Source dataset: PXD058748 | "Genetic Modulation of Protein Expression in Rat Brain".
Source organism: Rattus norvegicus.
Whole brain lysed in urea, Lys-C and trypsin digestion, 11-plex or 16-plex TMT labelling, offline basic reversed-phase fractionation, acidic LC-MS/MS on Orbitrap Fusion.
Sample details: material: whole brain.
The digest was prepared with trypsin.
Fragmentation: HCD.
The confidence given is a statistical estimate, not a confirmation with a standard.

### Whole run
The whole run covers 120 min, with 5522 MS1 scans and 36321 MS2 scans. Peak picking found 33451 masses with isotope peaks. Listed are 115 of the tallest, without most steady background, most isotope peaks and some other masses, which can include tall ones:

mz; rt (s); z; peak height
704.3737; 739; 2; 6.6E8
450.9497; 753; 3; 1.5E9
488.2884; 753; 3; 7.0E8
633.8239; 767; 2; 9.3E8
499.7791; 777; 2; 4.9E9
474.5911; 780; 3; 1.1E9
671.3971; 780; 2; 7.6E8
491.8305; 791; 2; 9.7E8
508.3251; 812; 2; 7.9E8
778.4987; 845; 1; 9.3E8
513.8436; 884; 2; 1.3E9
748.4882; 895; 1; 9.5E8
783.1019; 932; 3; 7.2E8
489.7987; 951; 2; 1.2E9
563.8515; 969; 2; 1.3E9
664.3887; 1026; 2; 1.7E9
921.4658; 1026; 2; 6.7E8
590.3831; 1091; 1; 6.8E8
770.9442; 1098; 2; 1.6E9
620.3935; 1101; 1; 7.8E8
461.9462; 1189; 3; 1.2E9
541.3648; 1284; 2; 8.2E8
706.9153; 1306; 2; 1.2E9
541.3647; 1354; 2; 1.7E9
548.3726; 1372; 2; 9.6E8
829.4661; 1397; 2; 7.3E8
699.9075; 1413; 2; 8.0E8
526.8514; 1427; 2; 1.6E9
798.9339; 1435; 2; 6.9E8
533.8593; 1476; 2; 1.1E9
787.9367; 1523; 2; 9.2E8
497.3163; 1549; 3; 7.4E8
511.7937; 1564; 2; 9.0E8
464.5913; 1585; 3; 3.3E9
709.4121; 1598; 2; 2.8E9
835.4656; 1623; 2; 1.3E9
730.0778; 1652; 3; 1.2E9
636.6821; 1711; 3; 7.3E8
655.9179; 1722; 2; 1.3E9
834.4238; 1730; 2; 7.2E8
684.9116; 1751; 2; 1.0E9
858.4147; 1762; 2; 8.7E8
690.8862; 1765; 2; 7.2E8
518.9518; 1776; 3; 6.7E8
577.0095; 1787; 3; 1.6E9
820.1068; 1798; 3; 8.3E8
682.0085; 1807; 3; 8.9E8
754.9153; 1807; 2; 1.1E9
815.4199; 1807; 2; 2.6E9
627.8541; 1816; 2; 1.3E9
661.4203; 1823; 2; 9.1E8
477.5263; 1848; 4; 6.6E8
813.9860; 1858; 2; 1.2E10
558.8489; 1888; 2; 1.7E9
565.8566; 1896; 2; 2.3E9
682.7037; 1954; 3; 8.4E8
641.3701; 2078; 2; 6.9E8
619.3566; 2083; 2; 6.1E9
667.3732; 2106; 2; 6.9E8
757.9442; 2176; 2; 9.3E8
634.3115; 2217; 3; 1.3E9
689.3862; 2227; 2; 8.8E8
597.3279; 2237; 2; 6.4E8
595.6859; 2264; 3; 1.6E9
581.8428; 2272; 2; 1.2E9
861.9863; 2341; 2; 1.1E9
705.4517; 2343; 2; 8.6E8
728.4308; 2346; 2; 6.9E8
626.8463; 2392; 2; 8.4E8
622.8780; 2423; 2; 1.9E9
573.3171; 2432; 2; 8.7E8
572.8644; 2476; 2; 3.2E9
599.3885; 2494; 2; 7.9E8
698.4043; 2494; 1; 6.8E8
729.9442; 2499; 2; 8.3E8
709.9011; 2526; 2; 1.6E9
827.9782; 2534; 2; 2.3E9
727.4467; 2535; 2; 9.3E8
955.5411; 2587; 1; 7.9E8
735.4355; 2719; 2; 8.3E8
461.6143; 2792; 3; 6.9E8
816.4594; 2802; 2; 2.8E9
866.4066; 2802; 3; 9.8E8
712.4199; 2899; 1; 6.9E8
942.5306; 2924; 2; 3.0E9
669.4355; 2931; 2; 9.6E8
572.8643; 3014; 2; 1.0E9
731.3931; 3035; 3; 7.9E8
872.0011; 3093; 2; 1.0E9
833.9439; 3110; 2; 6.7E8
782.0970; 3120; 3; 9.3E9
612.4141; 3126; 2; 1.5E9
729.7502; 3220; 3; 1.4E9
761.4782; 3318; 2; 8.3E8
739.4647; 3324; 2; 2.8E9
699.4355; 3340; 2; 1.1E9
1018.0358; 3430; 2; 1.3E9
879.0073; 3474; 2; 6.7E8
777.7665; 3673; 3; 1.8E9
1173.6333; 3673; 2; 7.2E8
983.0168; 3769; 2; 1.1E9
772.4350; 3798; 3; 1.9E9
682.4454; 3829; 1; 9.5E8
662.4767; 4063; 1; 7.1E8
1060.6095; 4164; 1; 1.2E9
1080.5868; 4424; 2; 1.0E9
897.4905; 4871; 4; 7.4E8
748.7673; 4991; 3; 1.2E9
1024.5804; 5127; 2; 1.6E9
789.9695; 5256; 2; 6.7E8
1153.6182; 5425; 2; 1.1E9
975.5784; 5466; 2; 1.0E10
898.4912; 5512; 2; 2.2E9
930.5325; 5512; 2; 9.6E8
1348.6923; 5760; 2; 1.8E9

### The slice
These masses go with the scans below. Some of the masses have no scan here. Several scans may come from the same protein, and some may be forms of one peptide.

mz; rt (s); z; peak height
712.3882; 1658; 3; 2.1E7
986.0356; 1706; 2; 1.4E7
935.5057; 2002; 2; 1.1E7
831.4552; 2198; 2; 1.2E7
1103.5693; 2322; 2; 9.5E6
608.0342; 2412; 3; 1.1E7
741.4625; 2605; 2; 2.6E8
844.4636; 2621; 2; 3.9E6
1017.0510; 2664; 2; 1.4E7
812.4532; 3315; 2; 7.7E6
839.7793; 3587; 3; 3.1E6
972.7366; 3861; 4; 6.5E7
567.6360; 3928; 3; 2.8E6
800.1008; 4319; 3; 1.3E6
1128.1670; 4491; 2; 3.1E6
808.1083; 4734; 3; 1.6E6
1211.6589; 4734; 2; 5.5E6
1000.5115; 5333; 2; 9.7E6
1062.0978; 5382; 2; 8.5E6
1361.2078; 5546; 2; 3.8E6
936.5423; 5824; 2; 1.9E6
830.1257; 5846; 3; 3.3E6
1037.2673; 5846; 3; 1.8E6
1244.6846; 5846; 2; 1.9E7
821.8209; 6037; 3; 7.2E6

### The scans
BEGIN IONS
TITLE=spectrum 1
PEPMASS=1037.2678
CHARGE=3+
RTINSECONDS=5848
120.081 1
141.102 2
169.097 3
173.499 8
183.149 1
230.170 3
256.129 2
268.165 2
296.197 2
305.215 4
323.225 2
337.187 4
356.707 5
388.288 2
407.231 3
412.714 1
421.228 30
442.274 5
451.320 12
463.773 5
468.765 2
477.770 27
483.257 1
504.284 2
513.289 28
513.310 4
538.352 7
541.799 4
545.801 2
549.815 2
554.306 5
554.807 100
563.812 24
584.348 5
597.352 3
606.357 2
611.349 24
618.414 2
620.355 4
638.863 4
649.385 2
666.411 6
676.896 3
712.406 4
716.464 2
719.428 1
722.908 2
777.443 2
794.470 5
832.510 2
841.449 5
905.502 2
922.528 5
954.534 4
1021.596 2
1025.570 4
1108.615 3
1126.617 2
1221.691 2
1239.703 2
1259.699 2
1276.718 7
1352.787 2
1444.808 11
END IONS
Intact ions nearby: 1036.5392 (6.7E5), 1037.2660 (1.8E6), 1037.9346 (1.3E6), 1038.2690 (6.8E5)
Likeliest peptide: [TMTpro]-HAAQELATLLLSLPAPASVQQQSK[TMTpro]
Posterior probability: 0.99
Other candidates: nothing close
Protein: E3 ubiquitin-protein ligase UBR4 (Ubr4, Q2TL32)
Fragment matches: 141.102 -> PA-CO internal; 169.097 -> PA internal; 256.129 -> PAS internal; 305.215 -> tag ion; 337.187 -> PAPA internal; 356.707 -> b4++; 412.714 -> b5-NH3++; 421.228 -> b5++; 442.274 -> b1; 451.320 -> y1; 468.765 -> b6-H2O++; 477.770 -> b6++; 483.257 -> PASVQ internal; 504.284 -> b7-H2O++; 513.289 -> b7++; 513.310 -> b2; 538.352 -> y2; 563.812 -> b8++; 584.348 -> b3; 611.349 -> b9-H2O++; 620.355 -> b9++; 638.863 -> y9++; 649.385 -> y3-NH3; 666.411 -> y3; 676.896 -> b10++; 712.406 -> b4; 722.908 -> y11++; 777.443 -> y4-NH3; 794.470 -> y4; 841.449 -> b5; 905.502 -> y5-NH3; 922.528 -> y5; 954.534 -> b6; 1021.596 -> y6; 1025.570 -> b7; 1126.617 -> b8; 1221.691 -> b9-H2O; 1239.703 -> b9; 1259.699 -> y9-NH3; 1276.718 -> y9; 1352.787 -> b10; 1444.808 -> y11

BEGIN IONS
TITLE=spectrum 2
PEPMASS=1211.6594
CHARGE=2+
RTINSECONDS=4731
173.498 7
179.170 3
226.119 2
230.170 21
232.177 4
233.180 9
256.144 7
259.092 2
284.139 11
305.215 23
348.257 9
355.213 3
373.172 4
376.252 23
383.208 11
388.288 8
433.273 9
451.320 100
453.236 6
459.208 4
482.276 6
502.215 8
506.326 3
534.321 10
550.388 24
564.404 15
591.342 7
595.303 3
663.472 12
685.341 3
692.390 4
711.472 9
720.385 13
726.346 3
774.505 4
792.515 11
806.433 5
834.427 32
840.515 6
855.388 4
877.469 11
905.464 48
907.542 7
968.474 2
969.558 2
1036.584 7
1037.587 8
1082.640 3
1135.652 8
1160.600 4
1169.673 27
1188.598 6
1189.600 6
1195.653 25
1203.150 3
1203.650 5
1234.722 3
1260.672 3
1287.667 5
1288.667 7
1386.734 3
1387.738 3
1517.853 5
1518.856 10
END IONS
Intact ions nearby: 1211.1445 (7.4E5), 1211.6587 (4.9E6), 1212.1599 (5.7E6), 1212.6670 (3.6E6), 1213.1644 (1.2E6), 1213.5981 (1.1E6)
Likeliest peptide: [TMTpro]-AGTGENAPWVVEDELVK[TMTpro]
Posterior probability: 0.99
Other candidates: nothing close
Protein: Tyrosine-protein kinase BAZ1B (Baz1b, A6J0E2)
Fragment matches: 256.144 -> PW-CO internal; 284.139 -> PW internal; 305.215 -> tag ion; 348.257 -> a1; 376.252 -> b1; 383.208 -> PWV internal; 433.273 -> b2; 451.320 -> y1; 482.276 -> PWVV internal; 506.326 -> a3; 534.321 -> b3; 550.388 -> y2; 591.342 -> b4; 663.472 -> y3; 692.390 -> a5; 720.385 -> b5; 726.346 -> PWVVED internal; 774.505 -> y4-H2O; 792.515 -> y4; 806.433 -> a6; 834.427 -> b6; 877.469 -> a7; 905.464 -> b7; 907.542 -> y5; 1036.584 -> y6; 1037.587 -> y6 isotope; 1135.652 -> y7; 1160.600 -> a9; 1188.598 -> b9; 1189.600 -> b9 isotope; 1203.150 -> p-NH3++; 1203.650 -> p-NH3++ isotope; 1234.722 -> y8; 1287.667 -> b10; 1288.667 -> b10 isotope; 1386.734 -> b11; 1387.738 -> b11 isotope; 1517.853 -> y10

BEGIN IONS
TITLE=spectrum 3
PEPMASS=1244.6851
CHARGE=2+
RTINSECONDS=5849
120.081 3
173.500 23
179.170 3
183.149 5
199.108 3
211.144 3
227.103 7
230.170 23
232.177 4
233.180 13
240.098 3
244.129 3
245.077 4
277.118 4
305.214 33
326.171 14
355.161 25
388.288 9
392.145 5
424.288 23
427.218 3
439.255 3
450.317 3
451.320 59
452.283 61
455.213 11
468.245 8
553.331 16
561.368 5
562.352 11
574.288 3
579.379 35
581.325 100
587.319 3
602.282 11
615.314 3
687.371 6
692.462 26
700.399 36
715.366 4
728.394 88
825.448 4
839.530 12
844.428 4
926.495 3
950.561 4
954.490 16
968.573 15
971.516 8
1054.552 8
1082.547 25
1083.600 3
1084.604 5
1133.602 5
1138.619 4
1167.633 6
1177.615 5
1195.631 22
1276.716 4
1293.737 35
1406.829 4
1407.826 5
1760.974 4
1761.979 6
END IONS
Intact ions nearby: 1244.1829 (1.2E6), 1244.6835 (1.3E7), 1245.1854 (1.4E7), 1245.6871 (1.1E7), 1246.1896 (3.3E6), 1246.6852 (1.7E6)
Likeliest peptide: [TMTpro]-FEFPEQLPLDEFLQK[TMTpro]
Posterior probability: 0.99
Other candidates: nothing close
Protein: Ubiquitin carboxyl-terminal hydrolase 7 (Usp7, A0A8I5ZZJ8)
Fragment matches: 120.081 -> imm(F); 183.149 -> LP-CO internal; 199.108 -> PE-CO internal; 211.144 -> LP internal; 227.103 -> PE internal; 245.077 -> DE internal; 277.118 -> EF internal; 305.214 -> tag ion; 326.171 -> PLD internal; 355.161 -> PEQ internal; 392.145 -> DEF internal; 424.288 -> a1; 439.255 -> LPLD internal; 451.320 -> y1; 452.283 -> b1; 455.213 -> PLDE internal; 468.245 -> PEQL internal; 553.331 -> a2; 561.368 -> y2-H2O; 562.352 -> y2-NH3; 579.379 -> y2; 581.325 -> b2; 602.282 -> PLDEF internal; 692.462 -> y3; 700.399 -> a3; 715.366 -> PLDEFL internal; 728.394 -> b3; 825.448 -> b4; 839.530 -> y4; 926.495 -> a5; 950.561 -> y5-H2O; 954.490 -> b5; 968.573 -> y5; 1054.552 -> a6; 1082.547 -> b6; 1083.600 -> y6; 1167.633 -> a7; 1177.615 -> b7-H2O; 1195.631 -> b7; 1276.716 -> y8-NH3; 1293.737 -> y8; 1406.829 -> y9; 1407.826 -> y9 isotope; 1760.974 -> y12; 1761.979 -> y12 isotope

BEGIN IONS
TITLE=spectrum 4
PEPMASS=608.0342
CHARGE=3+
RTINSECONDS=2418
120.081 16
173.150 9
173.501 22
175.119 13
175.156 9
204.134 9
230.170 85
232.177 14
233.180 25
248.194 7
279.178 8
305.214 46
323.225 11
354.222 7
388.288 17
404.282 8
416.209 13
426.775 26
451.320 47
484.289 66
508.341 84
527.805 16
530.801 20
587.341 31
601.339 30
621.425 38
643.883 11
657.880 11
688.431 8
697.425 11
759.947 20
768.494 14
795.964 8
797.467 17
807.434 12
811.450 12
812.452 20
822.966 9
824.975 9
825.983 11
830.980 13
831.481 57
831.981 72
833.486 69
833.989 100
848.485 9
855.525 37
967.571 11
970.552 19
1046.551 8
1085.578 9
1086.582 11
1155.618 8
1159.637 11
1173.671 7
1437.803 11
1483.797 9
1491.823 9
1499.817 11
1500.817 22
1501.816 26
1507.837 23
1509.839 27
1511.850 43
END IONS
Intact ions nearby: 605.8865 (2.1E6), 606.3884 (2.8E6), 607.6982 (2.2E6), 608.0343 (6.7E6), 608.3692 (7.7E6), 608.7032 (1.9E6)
Likeliest peptide: [TMTpro]-K[TMTpro]DDSFLGK[TMTpro]
Posterior probability: 0.99
Other candidates: nothing close
Protein: Alpha-parvin (Parva, Q9HB97)
Fragment matches: 120.081 -> imm(F); 305.214 -> tag ion; 426.775 -> b2++; 451.320 -> y1; 484.289 -> b3++; 508.341 -> y2; 527.805 -> b4++; 601.339 -> b5++; 621.425 -> y3; 657.880 -> b6++; 768.494 -> y4; 855.525 -> y5; 967.571 -> b3; 970.552 -> y6; 1085.578 -> y7; 1086.582 -> y7 isotope

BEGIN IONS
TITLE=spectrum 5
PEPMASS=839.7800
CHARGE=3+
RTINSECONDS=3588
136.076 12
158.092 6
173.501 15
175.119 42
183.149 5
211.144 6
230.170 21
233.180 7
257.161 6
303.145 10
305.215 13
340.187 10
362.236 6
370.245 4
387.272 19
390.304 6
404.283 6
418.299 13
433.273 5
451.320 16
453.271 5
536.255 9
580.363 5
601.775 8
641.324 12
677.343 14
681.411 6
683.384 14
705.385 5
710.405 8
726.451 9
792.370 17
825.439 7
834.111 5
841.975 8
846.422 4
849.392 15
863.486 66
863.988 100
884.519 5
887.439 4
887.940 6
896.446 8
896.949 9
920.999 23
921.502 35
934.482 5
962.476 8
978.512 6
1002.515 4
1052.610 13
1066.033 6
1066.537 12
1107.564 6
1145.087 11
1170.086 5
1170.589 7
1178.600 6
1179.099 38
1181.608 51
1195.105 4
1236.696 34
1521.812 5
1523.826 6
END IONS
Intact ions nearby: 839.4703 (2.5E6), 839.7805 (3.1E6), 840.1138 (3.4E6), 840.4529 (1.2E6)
Likeliest peptide: [TMTpro]-GAEDDGIYRPSPAGTPLELVR
Posterior probability: 0.99
Other candidates: nothing close
Protein: Striated muscle-specific serine/threonine-protein kinase (Speg, Q63638)
Fragment matches: 136.076 -> imm(Y); 158.092 -> y1-NH3; 175.119 -> y1; 183.149 -> PL-CO internal; 211.144 -> PL internal; 257.161 -> y2-NH3; 305.215 -> tag ion; 340.187 -> PLE internal; 362.236 -> b1; 370.245 -> y3-NH3; 387.272 -> y3; 433.273 -> b2; 453.271 -> PLEL internal; 641.324 -> b9++; 677.343 -> b4; 726.451 -> y6; 792.370 -> b5; 834.111 -> p-NH3+++; 849.392 -> b6; 863.486 -> y16++; 863.988 -> y16++ isotope; 884.519 -> y8; 887.439 -> b15-H2O++; 887.940 -> b15-NH3++; 896.446 -> b15++; 896.949 -> b15++ isotope; 920.999 -> y17++; 921.502 -> y17++ isotope; 934.482 -> a7; 962.476 -> b7; 978.512 -> y18++; 1052.610 -> y10; 1066.033 -> b18++; 1066.537 -> b18++ isotope; 1236.696 -> y12

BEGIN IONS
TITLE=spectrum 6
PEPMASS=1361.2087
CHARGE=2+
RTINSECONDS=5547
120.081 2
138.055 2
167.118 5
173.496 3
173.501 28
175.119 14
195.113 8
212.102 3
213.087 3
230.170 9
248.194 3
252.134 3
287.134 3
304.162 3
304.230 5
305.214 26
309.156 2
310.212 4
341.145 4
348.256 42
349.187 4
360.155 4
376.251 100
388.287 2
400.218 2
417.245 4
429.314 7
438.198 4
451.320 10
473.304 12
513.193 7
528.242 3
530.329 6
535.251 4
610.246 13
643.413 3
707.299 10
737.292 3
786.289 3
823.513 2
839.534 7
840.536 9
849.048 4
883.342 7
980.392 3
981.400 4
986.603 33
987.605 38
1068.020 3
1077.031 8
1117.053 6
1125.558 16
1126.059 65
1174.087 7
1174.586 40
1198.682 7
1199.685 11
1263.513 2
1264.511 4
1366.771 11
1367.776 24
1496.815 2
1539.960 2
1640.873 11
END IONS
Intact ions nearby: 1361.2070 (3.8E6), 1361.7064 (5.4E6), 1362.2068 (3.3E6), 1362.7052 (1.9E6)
Likeliest peptide: [TMTpro]-APPPGGEGDGSEPAPDFPVLLLER
Posterior probability: 0.90
Other candidates: nothing close
Protein: Phosphatidylinositol 3-kinase regulatory subunit beta (Pik3r2, Q63788)
Fragment matches: 120.081 -> imm(F); 175.119 -> y1; 212.102 -> PGG internal; 252.134 -> PPG internal; 287.134 -> y2-NH3; 304.162 -> y2; 305.214 -> tag ion; 309.156 -> PPGG internal; 310.212 -> PVL internal; 341.145 -> PGGE internal; 348.256 -> a1; 349.187 -> PPPG internal; 360.155 -> PDF internal; 376.251 -> b1; 400.218 -> y3-NH3; 417.245 -> y3; 438.198 -> PPGGE internal; 473.304 -> b2; 513.193 -> PGGEGD internal; 528.242 -> PAPDF internal; 530.329 -> y4; 535.251 -> PPPGGE internal; 643.413 -> y5; 839.534 -> y7; 986.603 -> y8; 987.605 -> y8 isotope; 1068.020 -> y21-NH3++; 1198.682 -> y10; 1366.771 -> y12

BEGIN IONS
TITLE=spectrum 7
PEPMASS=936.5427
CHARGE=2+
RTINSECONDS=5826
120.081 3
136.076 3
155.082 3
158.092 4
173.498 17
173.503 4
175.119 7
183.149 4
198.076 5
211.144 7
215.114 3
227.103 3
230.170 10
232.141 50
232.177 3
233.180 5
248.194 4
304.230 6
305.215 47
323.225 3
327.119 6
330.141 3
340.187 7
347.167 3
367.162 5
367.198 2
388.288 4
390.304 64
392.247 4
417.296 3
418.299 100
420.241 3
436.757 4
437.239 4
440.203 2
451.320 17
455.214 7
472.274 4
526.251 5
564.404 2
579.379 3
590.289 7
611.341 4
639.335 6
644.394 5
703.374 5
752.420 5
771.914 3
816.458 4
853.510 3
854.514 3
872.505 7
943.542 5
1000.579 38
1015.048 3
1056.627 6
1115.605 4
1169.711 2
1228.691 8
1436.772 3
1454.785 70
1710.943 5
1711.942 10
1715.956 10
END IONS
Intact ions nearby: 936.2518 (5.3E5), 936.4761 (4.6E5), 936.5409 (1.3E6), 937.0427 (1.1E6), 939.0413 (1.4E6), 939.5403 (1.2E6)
Likeliest peptide: [TMTpro]-IPELDALLLGSVDGR
Posterior probability: 0.99
Other candidates: nothing close
Protein: Dynein axonemal assembly factor 3 (Dnaaf3, D3ZCM9)
Fragment matches: 158.092 -> y1-NH3; 175.119 -> y1; 215.114 -> y2-NH3; 227.103 -> PE internal; 232.141 -> y2; 305.215 -> tag ion; 330.141 -> y3-NH3; 340.187 -> PEL internal; 347.167 -> y3; 390.304 -> a1; 418.299 -> b1; 455.214 -> PELD internal; 526.251 -> PELDA internal; 590.289 -> y6; 639.335 -> PELDAL internal; 644.394 -> b3; 703.374 -> y7; 816.458 -> y8; 872.505 -> b5; 943.542 -> b6; 1000.579 -> y10; 1056.627 -> b7; 1115.605 -> y11; 1169.711 -> b8; 1228.691 -> y12; 1436.772 -> y14-H2O; 1454.785 -> y14

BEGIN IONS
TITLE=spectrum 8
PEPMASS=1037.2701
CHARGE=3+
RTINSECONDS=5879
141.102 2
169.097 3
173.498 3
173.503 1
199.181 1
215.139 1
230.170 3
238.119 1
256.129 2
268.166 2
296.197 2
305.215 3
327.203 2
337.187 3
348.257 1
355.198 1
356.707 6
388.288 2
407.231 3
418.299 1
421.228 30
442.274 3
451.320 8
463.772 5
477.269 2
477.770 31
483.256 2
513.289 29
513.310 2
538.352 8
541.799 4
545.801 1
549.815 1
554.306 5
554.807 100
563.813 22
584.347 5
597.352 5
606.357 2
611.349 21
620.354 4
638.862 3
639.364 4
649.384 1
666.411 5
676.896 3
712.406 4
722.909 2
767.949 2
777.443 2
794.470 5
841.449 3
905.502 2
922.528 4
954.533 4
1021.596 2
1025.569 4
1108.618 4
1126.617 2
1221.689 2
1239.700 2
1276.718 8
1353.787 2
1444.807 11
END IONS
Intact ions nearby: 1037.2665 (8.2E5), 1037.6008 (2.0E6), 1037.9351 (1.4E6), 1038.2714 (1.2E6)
The same precursor as scan 1. Recurring here: that scan's y3, y4, y5, y6, y9, y9++, y11 and y11++.
Likeliest peptide: [TMTpro]-HAAQELATLLLSLPAPASVQQQSK[TMTpro]
Posterior probability: 0.99
Other candidates: nothing close
Protein: E3 ubiquitin-protein ligase UBR4 (Ubr4, Q2TL32)
Fragment matches: 141.102 -> PA-CO internal; 169.097 -> PA internal; 215.139 -> TL internal; 238.119 -> PAS-H2O internal; 256.129 -> PAS internal; 305.215 -> tag ion; 337.187 -> PAPA internal; 355.198 -> PASV internal; 356.707 -> b4++; 421.228 -> b5++; 442.274 -> b1; 451.320 -> y1; 477.770 -> b6++; 483.256 -> PASVQ internal; 513.289 -> b7++; 513.310 -> b2; 538.352 -> y2; 563.813 -> b8++; 584.347 -> b3; 611.349 -> b9-H2O++; 620.354 -> b9++; 638.862 -> y9++; 639.364 -> y9++ isotope; 649.384 -> y3-NH3; 666.411 -> y3; 676.896 -> b10++; 712.406 -> b4; 722.909 -> y11++; 767.949 -> b12-H2O++; 777.443 -> y4-NH3; 794.470 -> y4; 841.449 -> b5; 905.502 -> y5-NH3; 922.528 -> y5; 954.533 -> b6; 1021.596 -> y6; 1025.569 -> b7; 1108.618 -> y7; 1126.617 -> b8; 1221.689 -> b9-H2O; 1239.700 -> b9; 1276.718 -> y9; 1444.807 -> y11

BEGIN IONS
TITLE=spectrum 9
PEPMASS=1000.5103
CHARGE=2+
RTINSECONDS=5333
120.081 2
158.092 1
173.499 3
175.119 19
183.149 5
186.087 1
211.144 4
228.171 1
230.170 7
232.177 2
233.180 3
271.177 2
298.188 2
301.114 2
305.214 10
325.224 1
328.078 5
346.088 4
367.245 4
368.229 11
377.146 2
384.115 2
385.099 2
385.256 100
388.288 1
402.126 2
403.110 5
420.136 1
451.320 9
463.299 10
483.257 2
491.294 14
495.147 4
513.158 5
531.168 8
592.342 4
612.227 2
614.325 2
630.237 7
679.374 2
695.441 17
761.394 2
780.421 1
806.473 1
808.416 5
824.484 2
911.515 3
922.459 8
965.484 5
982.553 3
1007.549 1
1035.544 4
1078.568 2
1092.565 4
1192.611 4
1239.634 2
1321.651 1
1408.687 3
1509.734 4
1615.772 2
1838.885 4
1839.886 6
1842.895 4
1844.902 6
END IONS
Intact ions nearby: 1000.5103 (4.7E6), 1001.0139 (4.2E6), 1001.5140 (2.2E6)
Likeliest peptide: [TMTpro]-WTSENIGFFGGDPLR
Posterior probability: 0.99
Other candidates: nothing close
Protein: Neuroligin-1 (Nlgn1, Q62765)
Fragment matches: 120.081 -> imm(F); 158.092 -> y1-NH3; 175.119 -> y1; 183.149 -> PL-CO internal; 211.144 -> PL internal; 271.177 -> y2-NH3; 305.214 -> tag ion; 367.245 -> y3-H2O; 368.229 -> y3-NH3; 377.146 -> FGGD internal; 385.256 -> y3; 463.299 -> a1; 483.257 -> y4-NH3; 491.294 -> b1; 592.342 -> b2; 614.325 -> y6; 679.374 -> b3; 761.394 -> y7; 780.421 -> a4; 808.416 -> b4; 922.459 -> b5; 965.484 -> y9; 1007.549 -> a6; 1035.544 -> b6; 1078.568 -> y10; 1092.565 -> b7; 1192.611 -> y11; 1239.634 -> b8; 1321.651 -> y12; 1408.687 -> y13; 1509.734 -> y14; 1615.772 -> b12

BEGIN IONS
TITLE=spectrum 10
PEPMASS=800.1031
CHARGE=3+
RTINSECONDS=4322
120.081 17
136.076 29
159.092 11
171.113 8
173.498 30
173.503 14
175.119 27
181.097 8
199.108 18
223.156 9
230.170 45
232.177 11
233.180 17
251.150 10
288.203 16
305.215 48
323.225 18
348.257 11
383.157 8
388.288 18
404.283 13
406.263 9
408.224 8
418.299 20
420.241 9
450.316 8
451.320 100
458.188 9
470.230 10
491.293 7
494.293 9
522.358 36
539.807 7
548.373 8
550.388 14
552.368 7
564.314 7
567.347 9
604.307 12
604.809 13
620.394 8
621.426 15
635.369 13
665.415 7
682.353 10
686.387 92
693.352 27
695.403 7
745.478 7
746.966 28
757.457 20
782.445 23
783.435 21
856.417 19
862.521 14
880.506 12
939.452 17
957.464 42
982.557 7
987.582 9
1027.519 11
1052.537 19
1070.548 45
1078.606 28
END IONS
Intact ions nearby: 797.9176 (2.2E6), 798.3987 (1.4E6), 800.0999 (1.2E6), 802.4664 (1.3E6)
Likeliest peptide: [TMTpro]-WSDYTLHLPTGSDVAK[TMTpro]
Posterior probability: 0.99
Other candidates: nothing close
Protein: Transmembrane protein 168 (Tmem168, Q5PQM0)
Fragment matches: 136.076 -> imm(Y); 159.092 -> imm(W); 305.215 -> tag ion; 451.320 -> y1; 458.188 -> PTGSD internal; 491.293 -> b1; 522.358 -> y2; 539.807 -> y8++; 604.307 -> b7++; 604.809 -> b7++ isotope; 621.426 -> y3; 693.352 -> b3; 856.417 -> b4; 880.506 -> y6; 939.452 -> b5-H2O; 957.464 -> b5; 1052.537 -> b6-H2O; 1070.548 -> b6; 1078.606 -> y8

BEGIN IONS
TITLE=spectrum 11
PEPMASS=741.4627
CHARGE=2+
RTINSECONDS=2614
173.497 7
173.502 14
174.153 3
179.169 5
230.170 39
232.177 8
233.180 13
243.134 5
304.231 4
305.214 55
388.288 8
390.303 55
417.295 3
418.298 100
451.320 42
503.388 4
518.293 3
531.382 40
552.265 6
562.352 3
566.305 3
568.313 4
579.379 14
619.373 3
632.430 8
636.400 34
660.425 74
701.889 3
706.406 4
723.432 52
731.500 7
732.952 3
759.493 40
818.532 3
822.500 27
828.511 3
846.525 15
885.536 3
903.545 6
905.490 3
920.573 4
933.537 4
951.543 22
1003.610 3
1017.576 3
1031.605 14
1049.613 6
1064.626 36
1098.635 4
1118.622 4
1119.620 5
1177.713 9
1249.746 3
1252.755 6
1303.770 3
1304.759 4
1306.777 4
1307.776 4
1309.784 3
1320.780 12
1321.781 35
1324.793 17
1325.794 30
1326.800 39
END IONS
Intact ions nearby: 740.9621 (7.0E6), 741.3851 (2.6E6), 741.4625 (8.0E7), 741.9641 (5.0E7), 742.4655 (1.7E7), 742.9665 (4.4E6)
Likeliest peptide: [TMTpro]-IIEVSGQK[TMTpro]
Posterior probability: 0.99
Other candidates: nothing close
Protein: Ras-related protein Rab-14 (Rab14, P61107)
Fragment matches: 243.134 -> IE internal; 305.214 -> tag ion; 390.303 -> a1; 418.298 -> b1; 451.320 -> y1; 503.388 -> a2; 531.382 -> b2; 562.352 -> y2-NH3; 579.379 -> y2; 619.373 -> y3-NH3; 632.430 -> a3; 636.400 -> y3; 660.425 -> b3; 706.406 -> y4-NH3; 723.432 -> y4; 731.500 -> a4; 732.952 -> p-NH3++; 759.493 -> b4; 818.532 -> a5; 822.500 -> y5; 828.511 -> b5-H2O; 846.525 -> b5; 885.536 -> b6-H2O; 903.545 -> b6; 933.537 -> y6-H2O; 951.543 -> y6; 1003.610 -> a7; 1031.605 -> b7; 1064.626 -> y7

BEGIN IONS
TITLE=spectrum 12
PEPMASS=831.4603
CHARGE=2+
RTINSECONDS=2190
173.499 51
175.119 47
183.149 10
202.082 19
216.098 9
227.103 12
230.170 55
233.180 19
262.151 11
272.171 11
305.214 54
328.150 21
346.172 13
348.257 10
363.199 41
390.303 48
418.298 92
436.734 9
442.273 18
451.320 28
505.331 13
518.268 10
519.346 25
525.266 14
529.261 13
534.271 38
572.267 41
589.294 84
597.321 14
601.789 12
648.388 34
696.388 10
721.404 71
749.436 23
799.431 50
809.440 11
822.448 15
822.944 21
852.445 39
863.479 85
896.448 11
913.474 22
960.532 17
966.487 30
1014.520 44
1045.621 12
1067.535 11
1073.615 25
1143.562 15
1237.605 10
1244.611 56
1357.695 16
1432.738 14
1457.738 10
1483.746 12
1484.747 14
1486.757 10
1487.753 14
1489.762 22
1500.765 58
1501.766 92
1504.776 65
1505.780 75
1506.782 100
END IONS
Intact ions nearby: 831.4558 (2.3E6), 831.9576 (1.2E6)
Likeliest peptide: [TMTpro]-LTETNPIPETSR
Posterior probability: 0.90
Other candidates: nothing close
Protein: Potassium voltage-gated channel subfamily B member 1 (Kcnb1, P15387)
Fragment matches: 175.119 -> y1; 216.098 -> TN internal; 227.103 -> PE internal; 262.151 -> y2; 305.214 -> tag ion; 328.150 -> PET internal; 346.172 -> y3-NH3; 363.199 -> y3; 390.303 -> a1; 418.298 -> b1; 519.346 -> b2; 572.267 -> y5-NH3; 589.294 -> y5; 648.388 -> b3; 749.436 -> b4; 799.431 -> y7; 822.448 -> p-H2O++; 822.944 -> p-NH3++; 863.479 -> b5; 896.448 -> y8-NH3; 913.474 -> y8; 960.532 -> b6; 1014.520 -> y9; 1045.621 -> a7; 1073.615 -> b7; 1143.562 -> y10; 1244.611 -> y11

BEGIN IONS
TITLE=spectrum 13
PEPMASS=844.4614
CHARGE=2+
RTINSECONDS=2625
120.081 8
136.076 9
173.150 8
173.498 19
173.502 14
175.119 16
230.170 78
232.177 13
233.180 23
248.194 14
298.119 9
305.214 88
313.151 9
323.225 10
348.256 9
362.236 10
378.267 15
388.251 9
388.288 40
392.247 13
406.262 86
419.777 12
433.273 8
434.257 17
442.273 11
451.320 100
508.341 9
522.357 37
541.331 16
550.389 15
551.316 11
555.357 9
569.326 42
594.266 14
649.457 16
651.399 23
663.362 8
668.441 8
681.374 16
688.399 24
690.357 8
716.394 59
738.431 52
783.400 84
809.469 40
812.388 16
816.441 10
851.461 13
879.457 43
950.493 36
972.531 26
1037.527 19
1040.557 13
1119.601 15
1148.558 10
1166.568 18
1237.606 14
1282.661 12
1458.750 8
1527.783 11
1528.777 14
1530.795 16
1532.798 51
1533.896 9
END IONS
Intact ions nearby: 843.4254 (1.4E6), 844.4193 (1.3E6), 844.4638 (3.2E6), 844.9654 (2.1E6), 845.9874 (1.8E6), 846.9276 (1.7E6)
Likeliest peptide: [TMTpro]-TYFYASEAK[TMTpro]
Posterior probability: 0.99
Other candidates: nothing close
Protein: Proline dehydrogenase (Prodh, F1MAR6)
Fragment matches: 120.081 -> imm(F); 136.076 -> imm(Y); 305.214 -> tag ion; 378.267 -> a1; 406.262 -> b1; 451.320 -> y1; 522.357 -> y2; 541.331 -> a2; 551.316 -> b2-H2O; 569.326 -> b2; 651.399 -> y3; 688.399 -> a3; 716.394 -> b3; 738.431 -> y4; 809.469 -> y5; 851.461 -> a4; 879.457 -> b4; 950.493 -> b5; 972.531 -> y6; 1037.527 -> b6; 1119.601 -> y7; 1148.558 -> b7-H2O; 1166.568 -> b7; 1237.606 -> b8; 1282.661 -> y8

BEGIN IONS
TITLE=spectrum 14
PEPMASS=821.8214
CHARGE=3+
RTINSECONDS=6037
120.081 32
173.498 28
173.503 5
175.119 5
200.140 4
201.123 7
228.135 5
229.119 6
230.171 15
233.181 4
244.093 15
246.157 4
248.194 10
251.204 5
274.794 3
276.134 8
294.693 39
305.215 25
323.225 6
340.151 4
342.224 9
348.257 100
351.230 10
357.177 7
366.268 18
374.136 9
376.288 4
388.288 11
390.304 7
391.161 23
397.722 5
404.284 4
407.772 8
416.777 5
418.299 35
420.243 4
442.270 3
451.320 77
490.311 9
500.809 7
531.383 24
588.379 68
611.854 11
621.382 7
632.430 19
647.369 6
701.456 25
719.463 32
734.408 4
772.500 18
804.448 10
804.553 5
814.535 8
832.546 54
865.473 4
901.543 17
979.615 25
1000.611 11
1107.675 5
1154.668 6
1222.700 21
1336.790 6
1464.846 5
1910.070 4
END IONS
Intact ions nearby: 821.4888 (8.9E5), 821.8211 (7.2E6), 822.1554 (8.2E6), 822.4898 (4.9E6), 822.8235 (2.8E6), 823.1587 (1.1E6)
Likeliest peptide: [TMTpro]-LLTSLFQDLQVEALHK[TMTpro]
Posterior probability: 0.99
Other candidates: nothing close
Protein: E3 ubiquitin-protein ligase UBR4 (Ubr4, Q2TL32)
Fragment matches: 120.081 -> imm(F); 200.140 -> QV-CO internal; 201.123 -> SL internal; 228.135 -> QV internal; 229.119 -> DL internal; 244.093 -> QD internal; 276.134 -> FQ internal; 294.693 -> y2++; 305.215 -> tag ion; 357.177 -> QDL internal; 390.304 -> a1; 391.161 -> FQD internal; 418.299 -> b1; 442.270 -> y5-H2O++; 451.320 -> y1; 500.809 -> y6++; 531.383 -> b2; 588.379 -> y2; 621.382 -> y8++; 632.430 -> b3; 719.463 -> b4; 734.408 -> y10-NH3++; 772.500 -> y4; 804.553 -> a5; 814.535 -> b5-H2O; 832.546 -> b5; 901.543 -> y5; 979.615 -> b6; 1000.611 -> y6; 1107.675 -> b7; 1222.700 -> b8

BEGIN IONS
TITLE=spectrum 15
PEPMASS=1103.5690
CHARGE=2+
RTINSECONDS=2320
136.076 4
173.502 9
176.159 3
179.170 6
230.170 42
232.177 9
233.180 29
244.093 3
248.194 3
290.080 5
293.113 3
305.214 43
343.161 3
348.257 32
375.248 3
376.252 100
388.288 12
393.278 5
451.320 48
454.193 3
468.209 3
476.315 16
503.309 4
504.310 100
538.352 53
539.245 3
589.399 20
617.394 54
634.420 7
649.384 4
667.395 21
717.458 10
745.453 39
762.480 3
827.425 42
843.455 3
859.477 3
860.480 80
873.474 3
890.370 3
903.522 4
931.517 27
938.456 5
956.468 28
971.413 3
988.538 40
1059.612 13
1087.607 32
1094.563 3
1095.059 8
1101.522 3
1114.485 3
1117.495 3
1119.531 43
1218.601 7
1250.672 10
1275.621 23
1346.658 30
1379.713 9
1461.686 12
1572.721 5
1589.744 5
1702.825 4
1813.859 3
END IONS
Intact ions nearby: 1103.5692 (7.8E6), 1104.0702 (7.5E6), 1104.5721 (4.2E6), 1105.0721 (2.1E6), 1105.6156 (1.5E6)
Likeliest peptide: [TMTpro]-AQLQDAGVYEC[Carbamidomethyl]ESK[TMTpro]
Posterior probability: 0.99
Other candidates: nothing close
Protein: Vascular cell adhesion protein 1 (Vcam1, P29534)
Fragment matches: 136.076 -> imm(Y); 244.093 -> QD internal; 290.080 -> EC[Carbamidomethyl] internal; 293.113 -> YE internal; 305.214 -> tag ion; 343.161 -> DAGV internal; 348.257 -> a1; 376.252 -> b1; 451.320 -> y1; 476.315 -> a2; 504.310 -> b2; 538.352 -> y2; 589.399 -> a3; 617.394 -> b3; 649.384 -> y3-H2O; 667.395 -> y3; 717.458 -> a4; 745.453 -> b4; 827.425 -> y4; 843.455 -> b5-NH3; 860.480 -> b5; 903.522 -> a6; 931.517 -> b6; 938.456 -> y5-H2O; 956.468 -> y5; 988.538 -> b7; 1059.612 -> a8; 1087.607 -> b8; 1094.563 -> p-H2O++; 1095.059 -> p-NH3++; 1101.522 -> y6-H2O; 1119.531 -> y6; 1218.601 -> y7; 1250.672 -> b9; 1275.621 -> y8; 1346.658 -> y9; 1379.713 -> b10; 1461.686 -> y10; 1572.721 -> y11-NH3; 1589.744 -> y11; 1702.825 -> y12; 1813.859 -> y13-NH3

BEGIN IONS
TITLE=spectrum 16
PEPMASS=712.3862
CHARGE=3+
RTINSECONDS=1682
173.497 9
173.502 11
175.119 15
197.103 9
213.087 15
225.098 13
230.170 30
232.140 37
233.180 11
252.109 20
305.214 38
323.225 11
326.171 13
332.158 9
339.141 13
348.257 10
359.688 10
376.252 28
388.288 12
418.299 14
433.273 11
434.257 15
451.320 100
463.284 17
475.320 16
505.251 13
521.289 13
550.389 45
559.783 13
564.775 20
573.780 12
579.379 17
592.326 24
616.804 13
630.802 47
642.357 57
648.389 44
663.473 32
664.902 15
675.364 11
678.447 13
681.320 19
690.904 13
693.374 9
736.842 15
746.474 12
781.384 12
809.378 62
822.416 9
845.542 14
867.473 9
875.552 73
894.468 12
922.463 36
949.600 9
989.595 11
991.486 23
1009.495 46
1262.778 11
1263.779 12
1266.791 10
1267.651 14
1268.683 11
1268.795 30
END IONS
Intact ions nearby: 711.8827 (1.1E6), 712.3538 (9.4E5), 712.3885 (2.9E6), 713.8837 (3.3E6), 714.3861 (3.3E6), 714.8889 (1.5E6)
Likeliest peptide: [TMTpro]-ESC[Carbamidomethyl]QISHNPDIVK[TMTpro]
Posterior probability: 0.99
Other candidates: nothing close
Protein: Cordon-bleu WH2 repeat protein-like 1 (Cobll1, A0ABK0LX00)
Fragment matches: 197.103 -> SH-CO internal; 213.087 -> PD internal; 225.098 -> SH internal; 252.109 -> HN internal; 305.214 -> tag ion; 326.171 -> PDI internal; 339.141 -> SHN internal; 434.257 -> b1; 451.320 -> y1; 521.289 -> b2; 550.389 -> y2; 564.775 -> b7-H2O++; 573.780 -> b7++; 630.802 -> b8++; 663.473 -> y3; 681.320 -> b3; 736.842 -> b10++; 781.384 -> a4; 809.378 -> b4; 875.552 -> y5; 894.468 -> a5; 922.463 -> b5; 989.595 -> y6; 991.486 -> b6-H2O; 1009.495 -> b6

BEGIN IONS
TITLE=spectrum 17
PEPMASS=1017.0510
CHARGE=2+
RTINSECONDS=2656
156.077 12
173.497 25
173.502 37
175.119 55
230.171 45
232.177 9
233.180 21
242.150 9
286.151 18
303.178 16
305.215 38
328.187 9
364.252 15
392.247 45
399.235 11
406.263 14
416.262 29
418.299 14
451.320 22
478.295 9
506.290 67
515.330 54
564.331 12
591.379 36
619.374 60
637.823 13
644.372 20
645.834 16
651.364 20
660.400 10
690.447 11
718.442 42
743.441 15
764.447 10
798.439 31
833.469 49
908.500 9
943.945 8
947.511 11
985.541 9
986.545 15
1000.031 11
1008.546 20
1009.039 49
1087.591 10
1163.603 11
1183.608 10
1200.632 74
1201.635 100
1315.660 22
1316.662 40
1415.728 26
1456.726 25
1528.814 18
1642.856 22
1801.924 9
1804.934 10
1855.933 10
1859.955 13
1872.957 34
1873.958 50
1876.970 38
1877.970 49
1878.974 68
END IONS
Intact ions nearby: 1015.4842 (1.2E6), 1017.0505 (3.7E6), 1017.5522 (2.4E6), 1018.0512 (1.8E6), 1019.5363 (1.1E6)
Likeliest peptide: [TMTpro]-SNLVDNTNQVEVLQR
Posterior probability: 0.99
Other candidates: nothing close
Protein: RNA helicase (Ddx19b, A0A8I6GAE6)
Fragment matches: 175.119 -> y1; 242.150 -> LQ internal; 286.151 -> y2-NH3; 303.178 -> y2; 305.215 -> tag ion; 328.187 -> LVD internal; 364.252 -> a1; 392.247 -> b1; 399.235 -> y3-NH3; 416.262 -> y3; 478.295 -> a2; 506.290 -> b2; 515.330 -> y4; 591.379 -> a3; 619.374 -> b3; 644.372 -> y5; 690.447 -> a4; 718.442 -> b4; 743.441 -> y6; 833.469 -> b5; 947.511 -> b6; 985.541 -> y8; 1008.546 -> p-NH3++; 1183.608 -> y10-NH3; 1200.632 -> y10; 1201.635 -> y10 isotope; 1315.660 -> y11

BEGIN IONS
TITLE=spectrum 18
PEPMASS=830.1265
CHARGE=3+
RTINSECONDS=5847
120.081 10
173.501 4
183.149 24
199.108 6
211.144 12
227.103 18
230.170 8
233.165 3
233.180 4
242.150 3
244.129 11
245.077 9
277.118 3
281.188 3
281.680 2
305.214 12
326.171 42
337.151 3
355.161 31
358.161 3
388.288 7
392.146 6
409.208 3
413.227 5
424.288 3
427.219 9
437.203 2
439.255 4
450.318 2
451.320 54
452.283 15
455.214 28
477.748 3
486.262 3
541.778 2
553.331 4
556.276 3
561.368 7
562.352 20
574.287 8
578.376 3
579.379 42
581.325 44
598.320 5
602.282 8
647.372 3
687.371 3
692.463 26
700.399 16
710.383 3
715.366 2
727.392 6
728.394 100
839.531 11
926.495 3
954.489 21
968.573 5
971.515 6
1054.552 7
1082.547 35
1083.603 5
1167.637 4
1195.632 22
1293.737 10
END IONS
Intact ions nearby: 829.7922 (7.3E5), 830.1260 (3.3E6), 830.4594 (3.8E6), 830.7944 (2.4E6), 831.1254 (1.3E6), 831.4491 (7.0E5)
Same neutral mass as scan 3, in a different charge state and at about the same time. The peaks in common include scan 3's b7, y1, y2, y3, y4, y5, y6 and y8.
Likeliest peptide: [TMTpro]-FEFPEQLPLDEFLQK[TMTpro]
Posterior probability: 0.99
Other candidates: nothing close
Protein: Ubiquitin carboxyl-terminal hydrolase 7 (Usp7, A0A8I5ZZJ8)
Fragment matches: 120.081 -> imm(F); 183.149 -> LP-CO internal; 199.108 -> PE-CO internal; 211.144 -> LP internal; 227.103 -> PE internal; 242.150 -> QL internal; 245.077 -> DE internal; 277.118 -> EF internal; 281.680 -> y2-NH3++; 305.214 -> tag ion; 326.171 -> PLD internal; 337.151 -> PEQ-H2O internal; 355.161 -> PEQ internal; 358.161 -> LDE internal; 392.146 -> DEF internal; 424.288 -> a1; 439.255 -> LPLD internal; 451.320 -> y1; 452.283 -> b1; 455.214 -> PLDE internal; 553.331 -> a2; 561.368 -> y2-H2O; 562.352 -> y2-NH3; 579.379 -> y2; 581.325 -> b2; 602.282 -> PLDEF internal; 647.372 -> y8++; 692.463 -> y3; 700.399 -> a3; 710.383 -> b3-H2O; 715.366 -> PLDEFL internal; 728.394 -> b3; 839.531 -> y4; 926.495 -> a5; 954.489 -> b5; 968.573 -> y5; 1054.552 -> a6; 1082.547 -> b6; 1083.603 -> y6; 1167.637 -> a7; 1195.632 -> b7; 1293.737 -> y8

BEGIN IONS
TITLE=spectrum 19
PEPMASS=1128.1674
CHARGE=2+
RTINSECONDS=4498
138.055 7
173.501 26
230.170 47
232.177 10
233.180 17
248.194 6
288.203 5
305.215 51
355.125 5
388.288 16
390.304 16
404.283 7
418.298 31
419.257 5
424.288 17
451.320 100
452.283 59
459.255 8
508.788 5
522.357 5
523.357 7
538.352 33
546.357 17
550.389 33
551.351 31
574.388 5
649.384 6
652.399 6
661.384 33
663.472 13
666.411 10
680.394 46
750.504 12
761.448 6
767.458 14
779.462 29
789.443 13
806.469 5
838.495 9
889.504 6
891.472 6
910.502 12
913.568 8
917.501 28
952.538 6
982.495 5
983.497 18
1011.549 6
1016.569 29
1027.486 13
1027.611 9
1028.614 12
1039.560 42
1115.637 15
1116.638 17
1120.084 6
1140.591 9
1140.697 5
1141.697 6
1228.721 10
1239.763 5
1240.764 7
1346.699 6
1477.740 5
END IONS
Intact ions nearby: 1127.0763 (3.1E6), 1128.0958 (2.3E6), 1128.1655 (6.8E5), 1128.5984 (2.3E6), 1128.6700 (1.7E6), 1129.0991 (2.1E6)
Likeliest peptide: [TMTpro]-LQDQQVVINYSIVK[TMTpro]
Posterior probability: 0.99
Other candidates: nothing close
Protein: Ena/VASP-like protein (Evl, O08719)
Fragment matches: 305.215 -> tag ion; 390.304 -> a1; 418.298 -> b1; 451.320 -> y1; 546.357 -> b2; 550.389 -> y2; 661.384 -> b3; 663.472 -> y3; 750.504 -> y4; 761.448 -> a4; 789.443 -> b4; 889.504 -> a5; 913.568 -> y5; 917.501 -> b5; 1016.569 -> b6; 1027.611 -> y6; 1028.614 -> y6 isotope; 1115.637 -> b7; 1116.638 -> b7 isotope; 1140.697 -> y7; 1141.697 -> y7 isotope; 1228.721 -> b8; 1239.763 -> y8; 1240.764 -> y8 isotope
Apparently also in the isolation window: [TMTpro]-FVEVMTEYNATQSK[TMTpro] [z=2] - 538.352 -> y2; 551.351 -> b2; 666.411 -> y3; 680.394 -> b3; 767.458 -> y4; 779.462 -> b4; 838.495 -> y5; 910.502 -> b5; 952.538 -> y6; 1011.549 -> b6; 1140.591 -> b7

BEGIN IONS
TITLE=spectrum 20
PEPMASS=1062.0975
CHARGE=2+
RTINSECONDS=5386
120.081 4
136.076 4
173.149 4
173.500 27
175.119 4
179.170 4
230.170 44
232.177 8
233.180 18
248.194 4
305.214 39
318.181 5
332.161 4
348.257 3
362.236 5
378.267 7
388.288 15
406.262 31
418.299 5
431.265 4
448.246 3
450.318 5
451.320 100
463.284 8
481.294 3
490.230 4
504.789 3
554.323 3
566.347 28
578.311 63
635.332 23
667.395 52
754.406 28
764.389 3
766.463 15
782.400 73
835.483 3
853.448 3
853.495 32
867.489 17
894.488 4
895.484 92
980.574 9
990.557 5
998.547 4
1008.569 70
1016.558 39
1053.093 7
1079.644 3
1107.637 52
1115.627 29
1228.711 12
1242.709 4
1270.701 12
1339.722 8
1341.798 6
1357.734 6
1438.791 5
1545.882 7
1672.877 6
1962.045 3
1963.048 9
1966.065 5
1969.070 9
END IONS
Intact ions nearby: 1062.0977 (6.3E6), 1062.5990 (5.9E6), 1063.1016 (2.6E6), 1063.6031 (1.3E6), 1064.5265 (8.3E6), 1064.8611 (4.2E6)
Likeliest peptide: [TMTpro]-TGDGFLIVYSVTDK[TMTpro]
Posterior probability: 0.99
Other candidates: nothing close
Protein: Ras-related protein M-Ras (Mras, P97538)
Fragment matches: 120.081 -> imm(F); 136.076 -> imm(Y); 305.214 -> tag ion; 318.181 -> GFL internal; 378.267 -> a1; 406.262 -> b1; 431.265 -> GFLI internal; 451.320 -> y1; 463.284 -> b2; 566.347 -> y2; 578.311 -> b3; 635.332 -> b4; 667.395 -> y3; 754.406 -> a5; 764.389 -> b5-H2O; 766.463 -> y4; 782.400 -> b5; 835.483 -> y5-H2O; 853.495 -> y5; 867.489 -> a6; 895.484 -> b6; 980.574 -> a7; 990.557 -> b7-H2O; 998.547 -> y6-H2O; 1008.569 -> b7; 1016.558 -> y6; 1053.093 -> p-H2O++; 1079.644 -> a8; 1107.637 -> b8; 1115.627 -> y7; 1228.711 -> y8; 1242.709 -> a9; 1270.701 -> b9; 1339.722 -> b10-H2O; 1341.798 -> y9; 1357.734 -> b10; 1438.791 -> b11-H2O; 1545.882 -> y11; 1672.877 -> b13

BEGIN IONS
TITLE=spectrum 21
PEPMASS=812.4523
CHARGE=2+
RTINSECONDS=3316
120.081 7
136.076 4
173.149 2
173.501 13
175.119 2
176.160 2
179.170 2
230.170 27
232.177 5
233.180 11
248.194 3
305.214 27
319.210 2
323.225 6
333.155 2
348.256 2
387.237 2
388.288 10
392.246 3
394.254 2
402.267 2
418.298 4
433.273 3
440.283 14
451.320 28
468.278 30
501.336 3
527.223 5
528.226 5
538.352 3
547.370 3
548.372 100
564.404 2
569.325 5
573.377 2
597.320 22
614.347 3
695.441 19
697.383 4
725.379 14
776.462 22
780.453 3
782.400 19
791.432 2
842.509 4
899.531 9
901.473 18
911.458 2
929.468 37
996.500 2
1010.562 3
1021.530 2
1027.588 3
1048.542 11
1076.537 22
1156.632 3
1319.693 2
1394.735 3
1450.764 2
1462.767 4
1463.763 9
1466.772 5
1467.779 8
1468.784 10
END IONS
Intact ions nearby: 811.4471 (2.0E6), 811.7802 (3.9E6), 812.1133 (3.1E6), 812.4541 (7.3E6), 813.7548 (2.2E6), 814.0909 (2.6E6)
Likeliest peptide: [TMTpro]-YEQGFFPK[TMTpro]
Posterior probability: 0.99
Other candidates: nothing close
Protein: DENN domain containing 5B (Dennd5b, A0A8I5ZYN4)
Fragment matches: 120.081 -> imm(F); 136.076 -> imm(Y); 305.214 -> tag ion; 333.155 -> QGF internal; 440.283 -> a1; 451.320 -> y1; 468.278 -> b1; 548.372 -> y2; 569.325 -> a2; 597.320 -> b2; 695.441 -> y3; 697.383 -> a3; 725.379 -> b3; 782.400 -> b4; 842.509 -> y4; 899.531 -> y5; 901.473 -> a5; 911.458 -> b5-H2O; 929.468 -> b5; 1010.562 -> y6-NH3; 1027.588 -> y6; 1048.542 -> a6; 1076.537 -> b6; 1156.632 -> y7

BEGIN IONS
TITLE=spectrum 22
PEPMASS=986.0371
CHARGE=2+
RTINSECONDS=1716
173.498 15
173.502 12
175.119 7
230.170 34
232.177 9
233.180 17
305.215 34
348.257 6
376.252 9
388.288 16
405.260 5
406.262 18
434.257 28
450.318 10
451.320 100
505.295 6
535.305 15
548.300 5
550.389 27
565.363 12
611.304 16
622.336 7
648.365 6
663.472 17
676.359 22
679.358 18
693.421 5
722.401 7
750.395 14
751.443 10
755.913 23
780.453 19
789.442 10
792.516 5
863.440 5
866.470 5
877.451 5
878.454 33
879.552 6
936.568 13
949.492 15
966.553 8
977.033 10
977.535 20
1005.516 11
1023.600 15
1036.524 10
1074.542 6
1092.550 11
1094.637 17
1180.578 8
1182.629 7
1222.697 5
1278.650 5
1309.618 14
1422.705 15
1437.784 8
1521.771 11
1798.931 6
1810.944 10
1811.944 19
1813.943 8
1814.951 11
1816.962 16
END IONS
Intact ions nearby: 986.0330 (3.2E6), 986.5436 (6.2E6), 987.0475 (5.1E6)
Likeliest peptide: [TMTpro]-ENQLSESVSQNK[TMTpro]
Posterior probability: 0.99
Other candidates: nothing close
Protein: RUN domain-containing protein 3B (Rundc3b, Q3B7K9)
Fragment matches: 305.215 -> tag ion; 406.262 -> a1; 434.257 -> b1; 451.320 -> y1; 548.300 -> b2; 565.363 -> y2; 648.365 -> y9++; 676.359 -> b3; 693.421 -> y3; 780.453 -> y4; 789.442 -> b4; 966.553 -> y6; 977.033 -> p-H2O++; 977.535 -> p-H2O++ isotope; 1005.516 -> b6; 1074.542 -> b7-H2O; 1092.550 -> b7; 1182.629 -> y8; 1278.650 -> b9

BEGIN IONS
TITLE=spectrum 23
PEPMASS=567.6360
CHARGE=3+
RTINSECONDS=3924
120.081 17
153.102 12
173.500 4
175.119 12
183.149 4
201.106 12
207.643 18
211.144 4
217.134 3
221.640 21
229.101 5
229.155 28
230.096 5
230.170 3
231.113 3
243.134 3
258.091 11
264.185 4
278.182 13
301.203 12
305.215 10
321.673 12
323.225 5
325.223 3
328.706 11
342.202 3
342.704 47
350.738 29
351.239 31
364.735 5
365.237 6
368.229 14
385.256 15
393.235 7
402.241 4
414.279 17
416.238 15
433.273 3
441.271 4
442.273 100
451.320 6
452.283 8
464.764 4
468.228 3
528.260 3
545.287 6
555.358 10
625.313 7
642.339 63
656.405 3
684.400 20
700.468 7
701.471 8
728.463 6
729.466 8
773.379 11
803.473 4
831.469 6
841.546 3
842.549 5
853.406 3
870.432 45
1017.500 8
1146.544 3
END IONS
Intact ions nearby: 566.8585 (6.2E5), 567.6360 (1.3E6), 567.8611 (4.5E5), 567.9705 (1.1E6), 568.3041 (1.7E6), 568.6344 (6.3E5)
Likeliest peptide: [TMTpro]-HIEFPMPC[Carbamidomethyl]PLR
Posterior probability: 0.99
Other candidates: nothing close
Protein: Mitogen-activated protein kinase kinase kinase kinase 3 (Map4k3, Q924I2)
Fragment matches: 120.081 -> imm(F); 175.119 -> y1; 183.149 -> PL-CO internal; 201.106 -> PM-CO internal; 211.144 -> PL internal; 221.640 -> b1++; 229.101 -> PM internal; 230.096 -> PC[Carbamidomethyl]-CO internal; 243.134 -> IE internal; 258.091 -> PC[Carbamidomethyl] internal; 278.182 -> b2++; 305.215 -> tag ion; 321.673 -> y5++; 342.704 -> b3++; 368.229 -> y3-NH3; 385.256 -> y3; 414.279 -> a1; 416.238 -> b4++; 442.273 -> b1; 464.764 -> b5++; 468.228 -> PC[Carbamidomethyl]PL internal; 528.260 -> y4-NH3; 545.287 -> y4; 555.358 -> b2; 625.313 -> y5-NH3; 642.339 -> y5; 656.405 -> a3; 684.400 -> b3; 773.379 -> y6; 803.473 -> a4; 831.469 -> b4; 853.406 -> y7-NH3; 870.432 -> y7; 1017.500 -> y8; 1146.544 -> y9

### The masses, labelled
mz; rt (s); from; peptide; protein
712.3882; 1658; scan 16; [TMTpro]-ESC[Carbamidomethyl]QISHNPDIVK[TMTpro]; Cobll1
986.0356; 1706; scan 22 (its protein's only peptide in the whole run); [TMTpro]-ENQLSESVSQNK[TMTpro]; Rundc3b (rests on one peptide)
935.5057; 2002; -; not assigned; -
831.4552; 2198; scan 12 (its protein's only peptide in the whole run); [TMTpro]-LTETNPIPETSR; Kcnb1 (rests on one peptide)
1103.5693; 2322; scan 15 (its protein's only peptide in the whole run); [TMTpro]-AQLQDAGVYEC[Carbamidomethyl]ESK[TMTpro]; Vcam1 (rests on one peptide)
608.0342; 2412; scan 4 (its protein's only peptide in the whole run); [TMTpro]-K[TMTpro]DDSFLGK[TMTpro]; Parva (rests on one peptide)
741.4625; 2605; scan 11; [TMTpro]-IIEVSGQK[TMTpro]; Rab14
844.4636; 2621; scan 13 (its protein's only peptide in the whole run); [TMTpro]-TYFYASEAK[TMTpro]; Prodh (rests on one peptide)
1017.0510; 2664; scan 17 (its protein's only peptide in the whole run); [TMTpro]-SNLVDNTNQVEVLQR; Ddx19b (rests on one peptide)
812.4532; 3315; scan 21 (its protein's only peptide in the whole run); [TMTpro]-YEQGFFPK[TMTpro]; Dennd5b (rests on one peptide)
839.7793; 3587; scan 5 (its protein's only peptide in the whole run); [TMTpro]-GAEDDGIYRPSPAGTPLELVR; Speg (rests on one peptide)
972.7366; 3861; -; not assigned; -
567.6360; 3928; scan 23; [TMTpro]-HIEFPMPC[Carbamidomethyl]PLR; Map4k3
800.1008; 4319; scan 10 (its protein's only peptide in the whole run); [TMTpro]-WSDYTLHLPTGSDVAK[TMTpro]; Tmem168 (rests on one peptide)
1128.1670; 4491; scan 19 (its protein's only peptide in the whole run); [TMTpro]-LQDQQVVINYSIVK[TMTpro]; Evl (rests on one peptide)
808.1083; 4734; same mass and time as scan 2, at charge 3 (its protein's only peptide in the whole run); [TMTpro]-AGTGENAPWVVEDELVK[TMTpro]; Baz1b (rests on one peptide)
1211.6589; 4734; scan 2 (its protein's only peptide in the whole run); [TMTpro]-AGTGENAPWVVEDELVK[TMTpro]; Baz1b (rests on one peptide)
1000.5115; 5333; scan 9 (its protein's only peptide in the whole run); [TMTpro]-WTSENIGFFGGDPLR; Nlgn1 (rests on one peptide)
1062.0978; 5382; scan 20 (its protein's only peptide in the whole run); [TMTpro]-TGDGFLIVYSVTDK[TMTpro]; Mras (rests on one peptide)
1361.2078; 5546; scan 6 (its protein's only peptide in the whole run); [TMTpro]-APPPGGEGDGSEPAPDFPVLLLER; Pik3r2 (rests on one peptide)
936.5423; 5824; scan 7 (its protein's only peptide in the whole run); [TMTpro]-IPELDALLLGSVDGR; Dnaaf3 (rests on one peptide)
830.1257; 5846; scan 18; [TMTpro]-FEFPEQLPLDEFLQK[TMTpro]; Usp7
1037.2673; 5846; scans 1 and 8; [TMTpro]-HAAQELATLLLSLPAPASVQQQSK[TMTpro]; Ubr4
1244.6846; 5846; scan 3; [TMTpro]-FEFPEQLPLDEFLQK[TMTpro]; Usp7
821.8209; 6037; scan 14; [TMTpro]-LLTSLFQDLQVEALHK[TMTpro]; Ubr4

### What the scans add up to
- Scans 1, 8 and 14: 2 peptides of E3 ubiquitin-protein ligase UBR4 (Ubr4, Q2TL32). These scans cover residues 483-498 and 2503-2526 of its 5194 residues.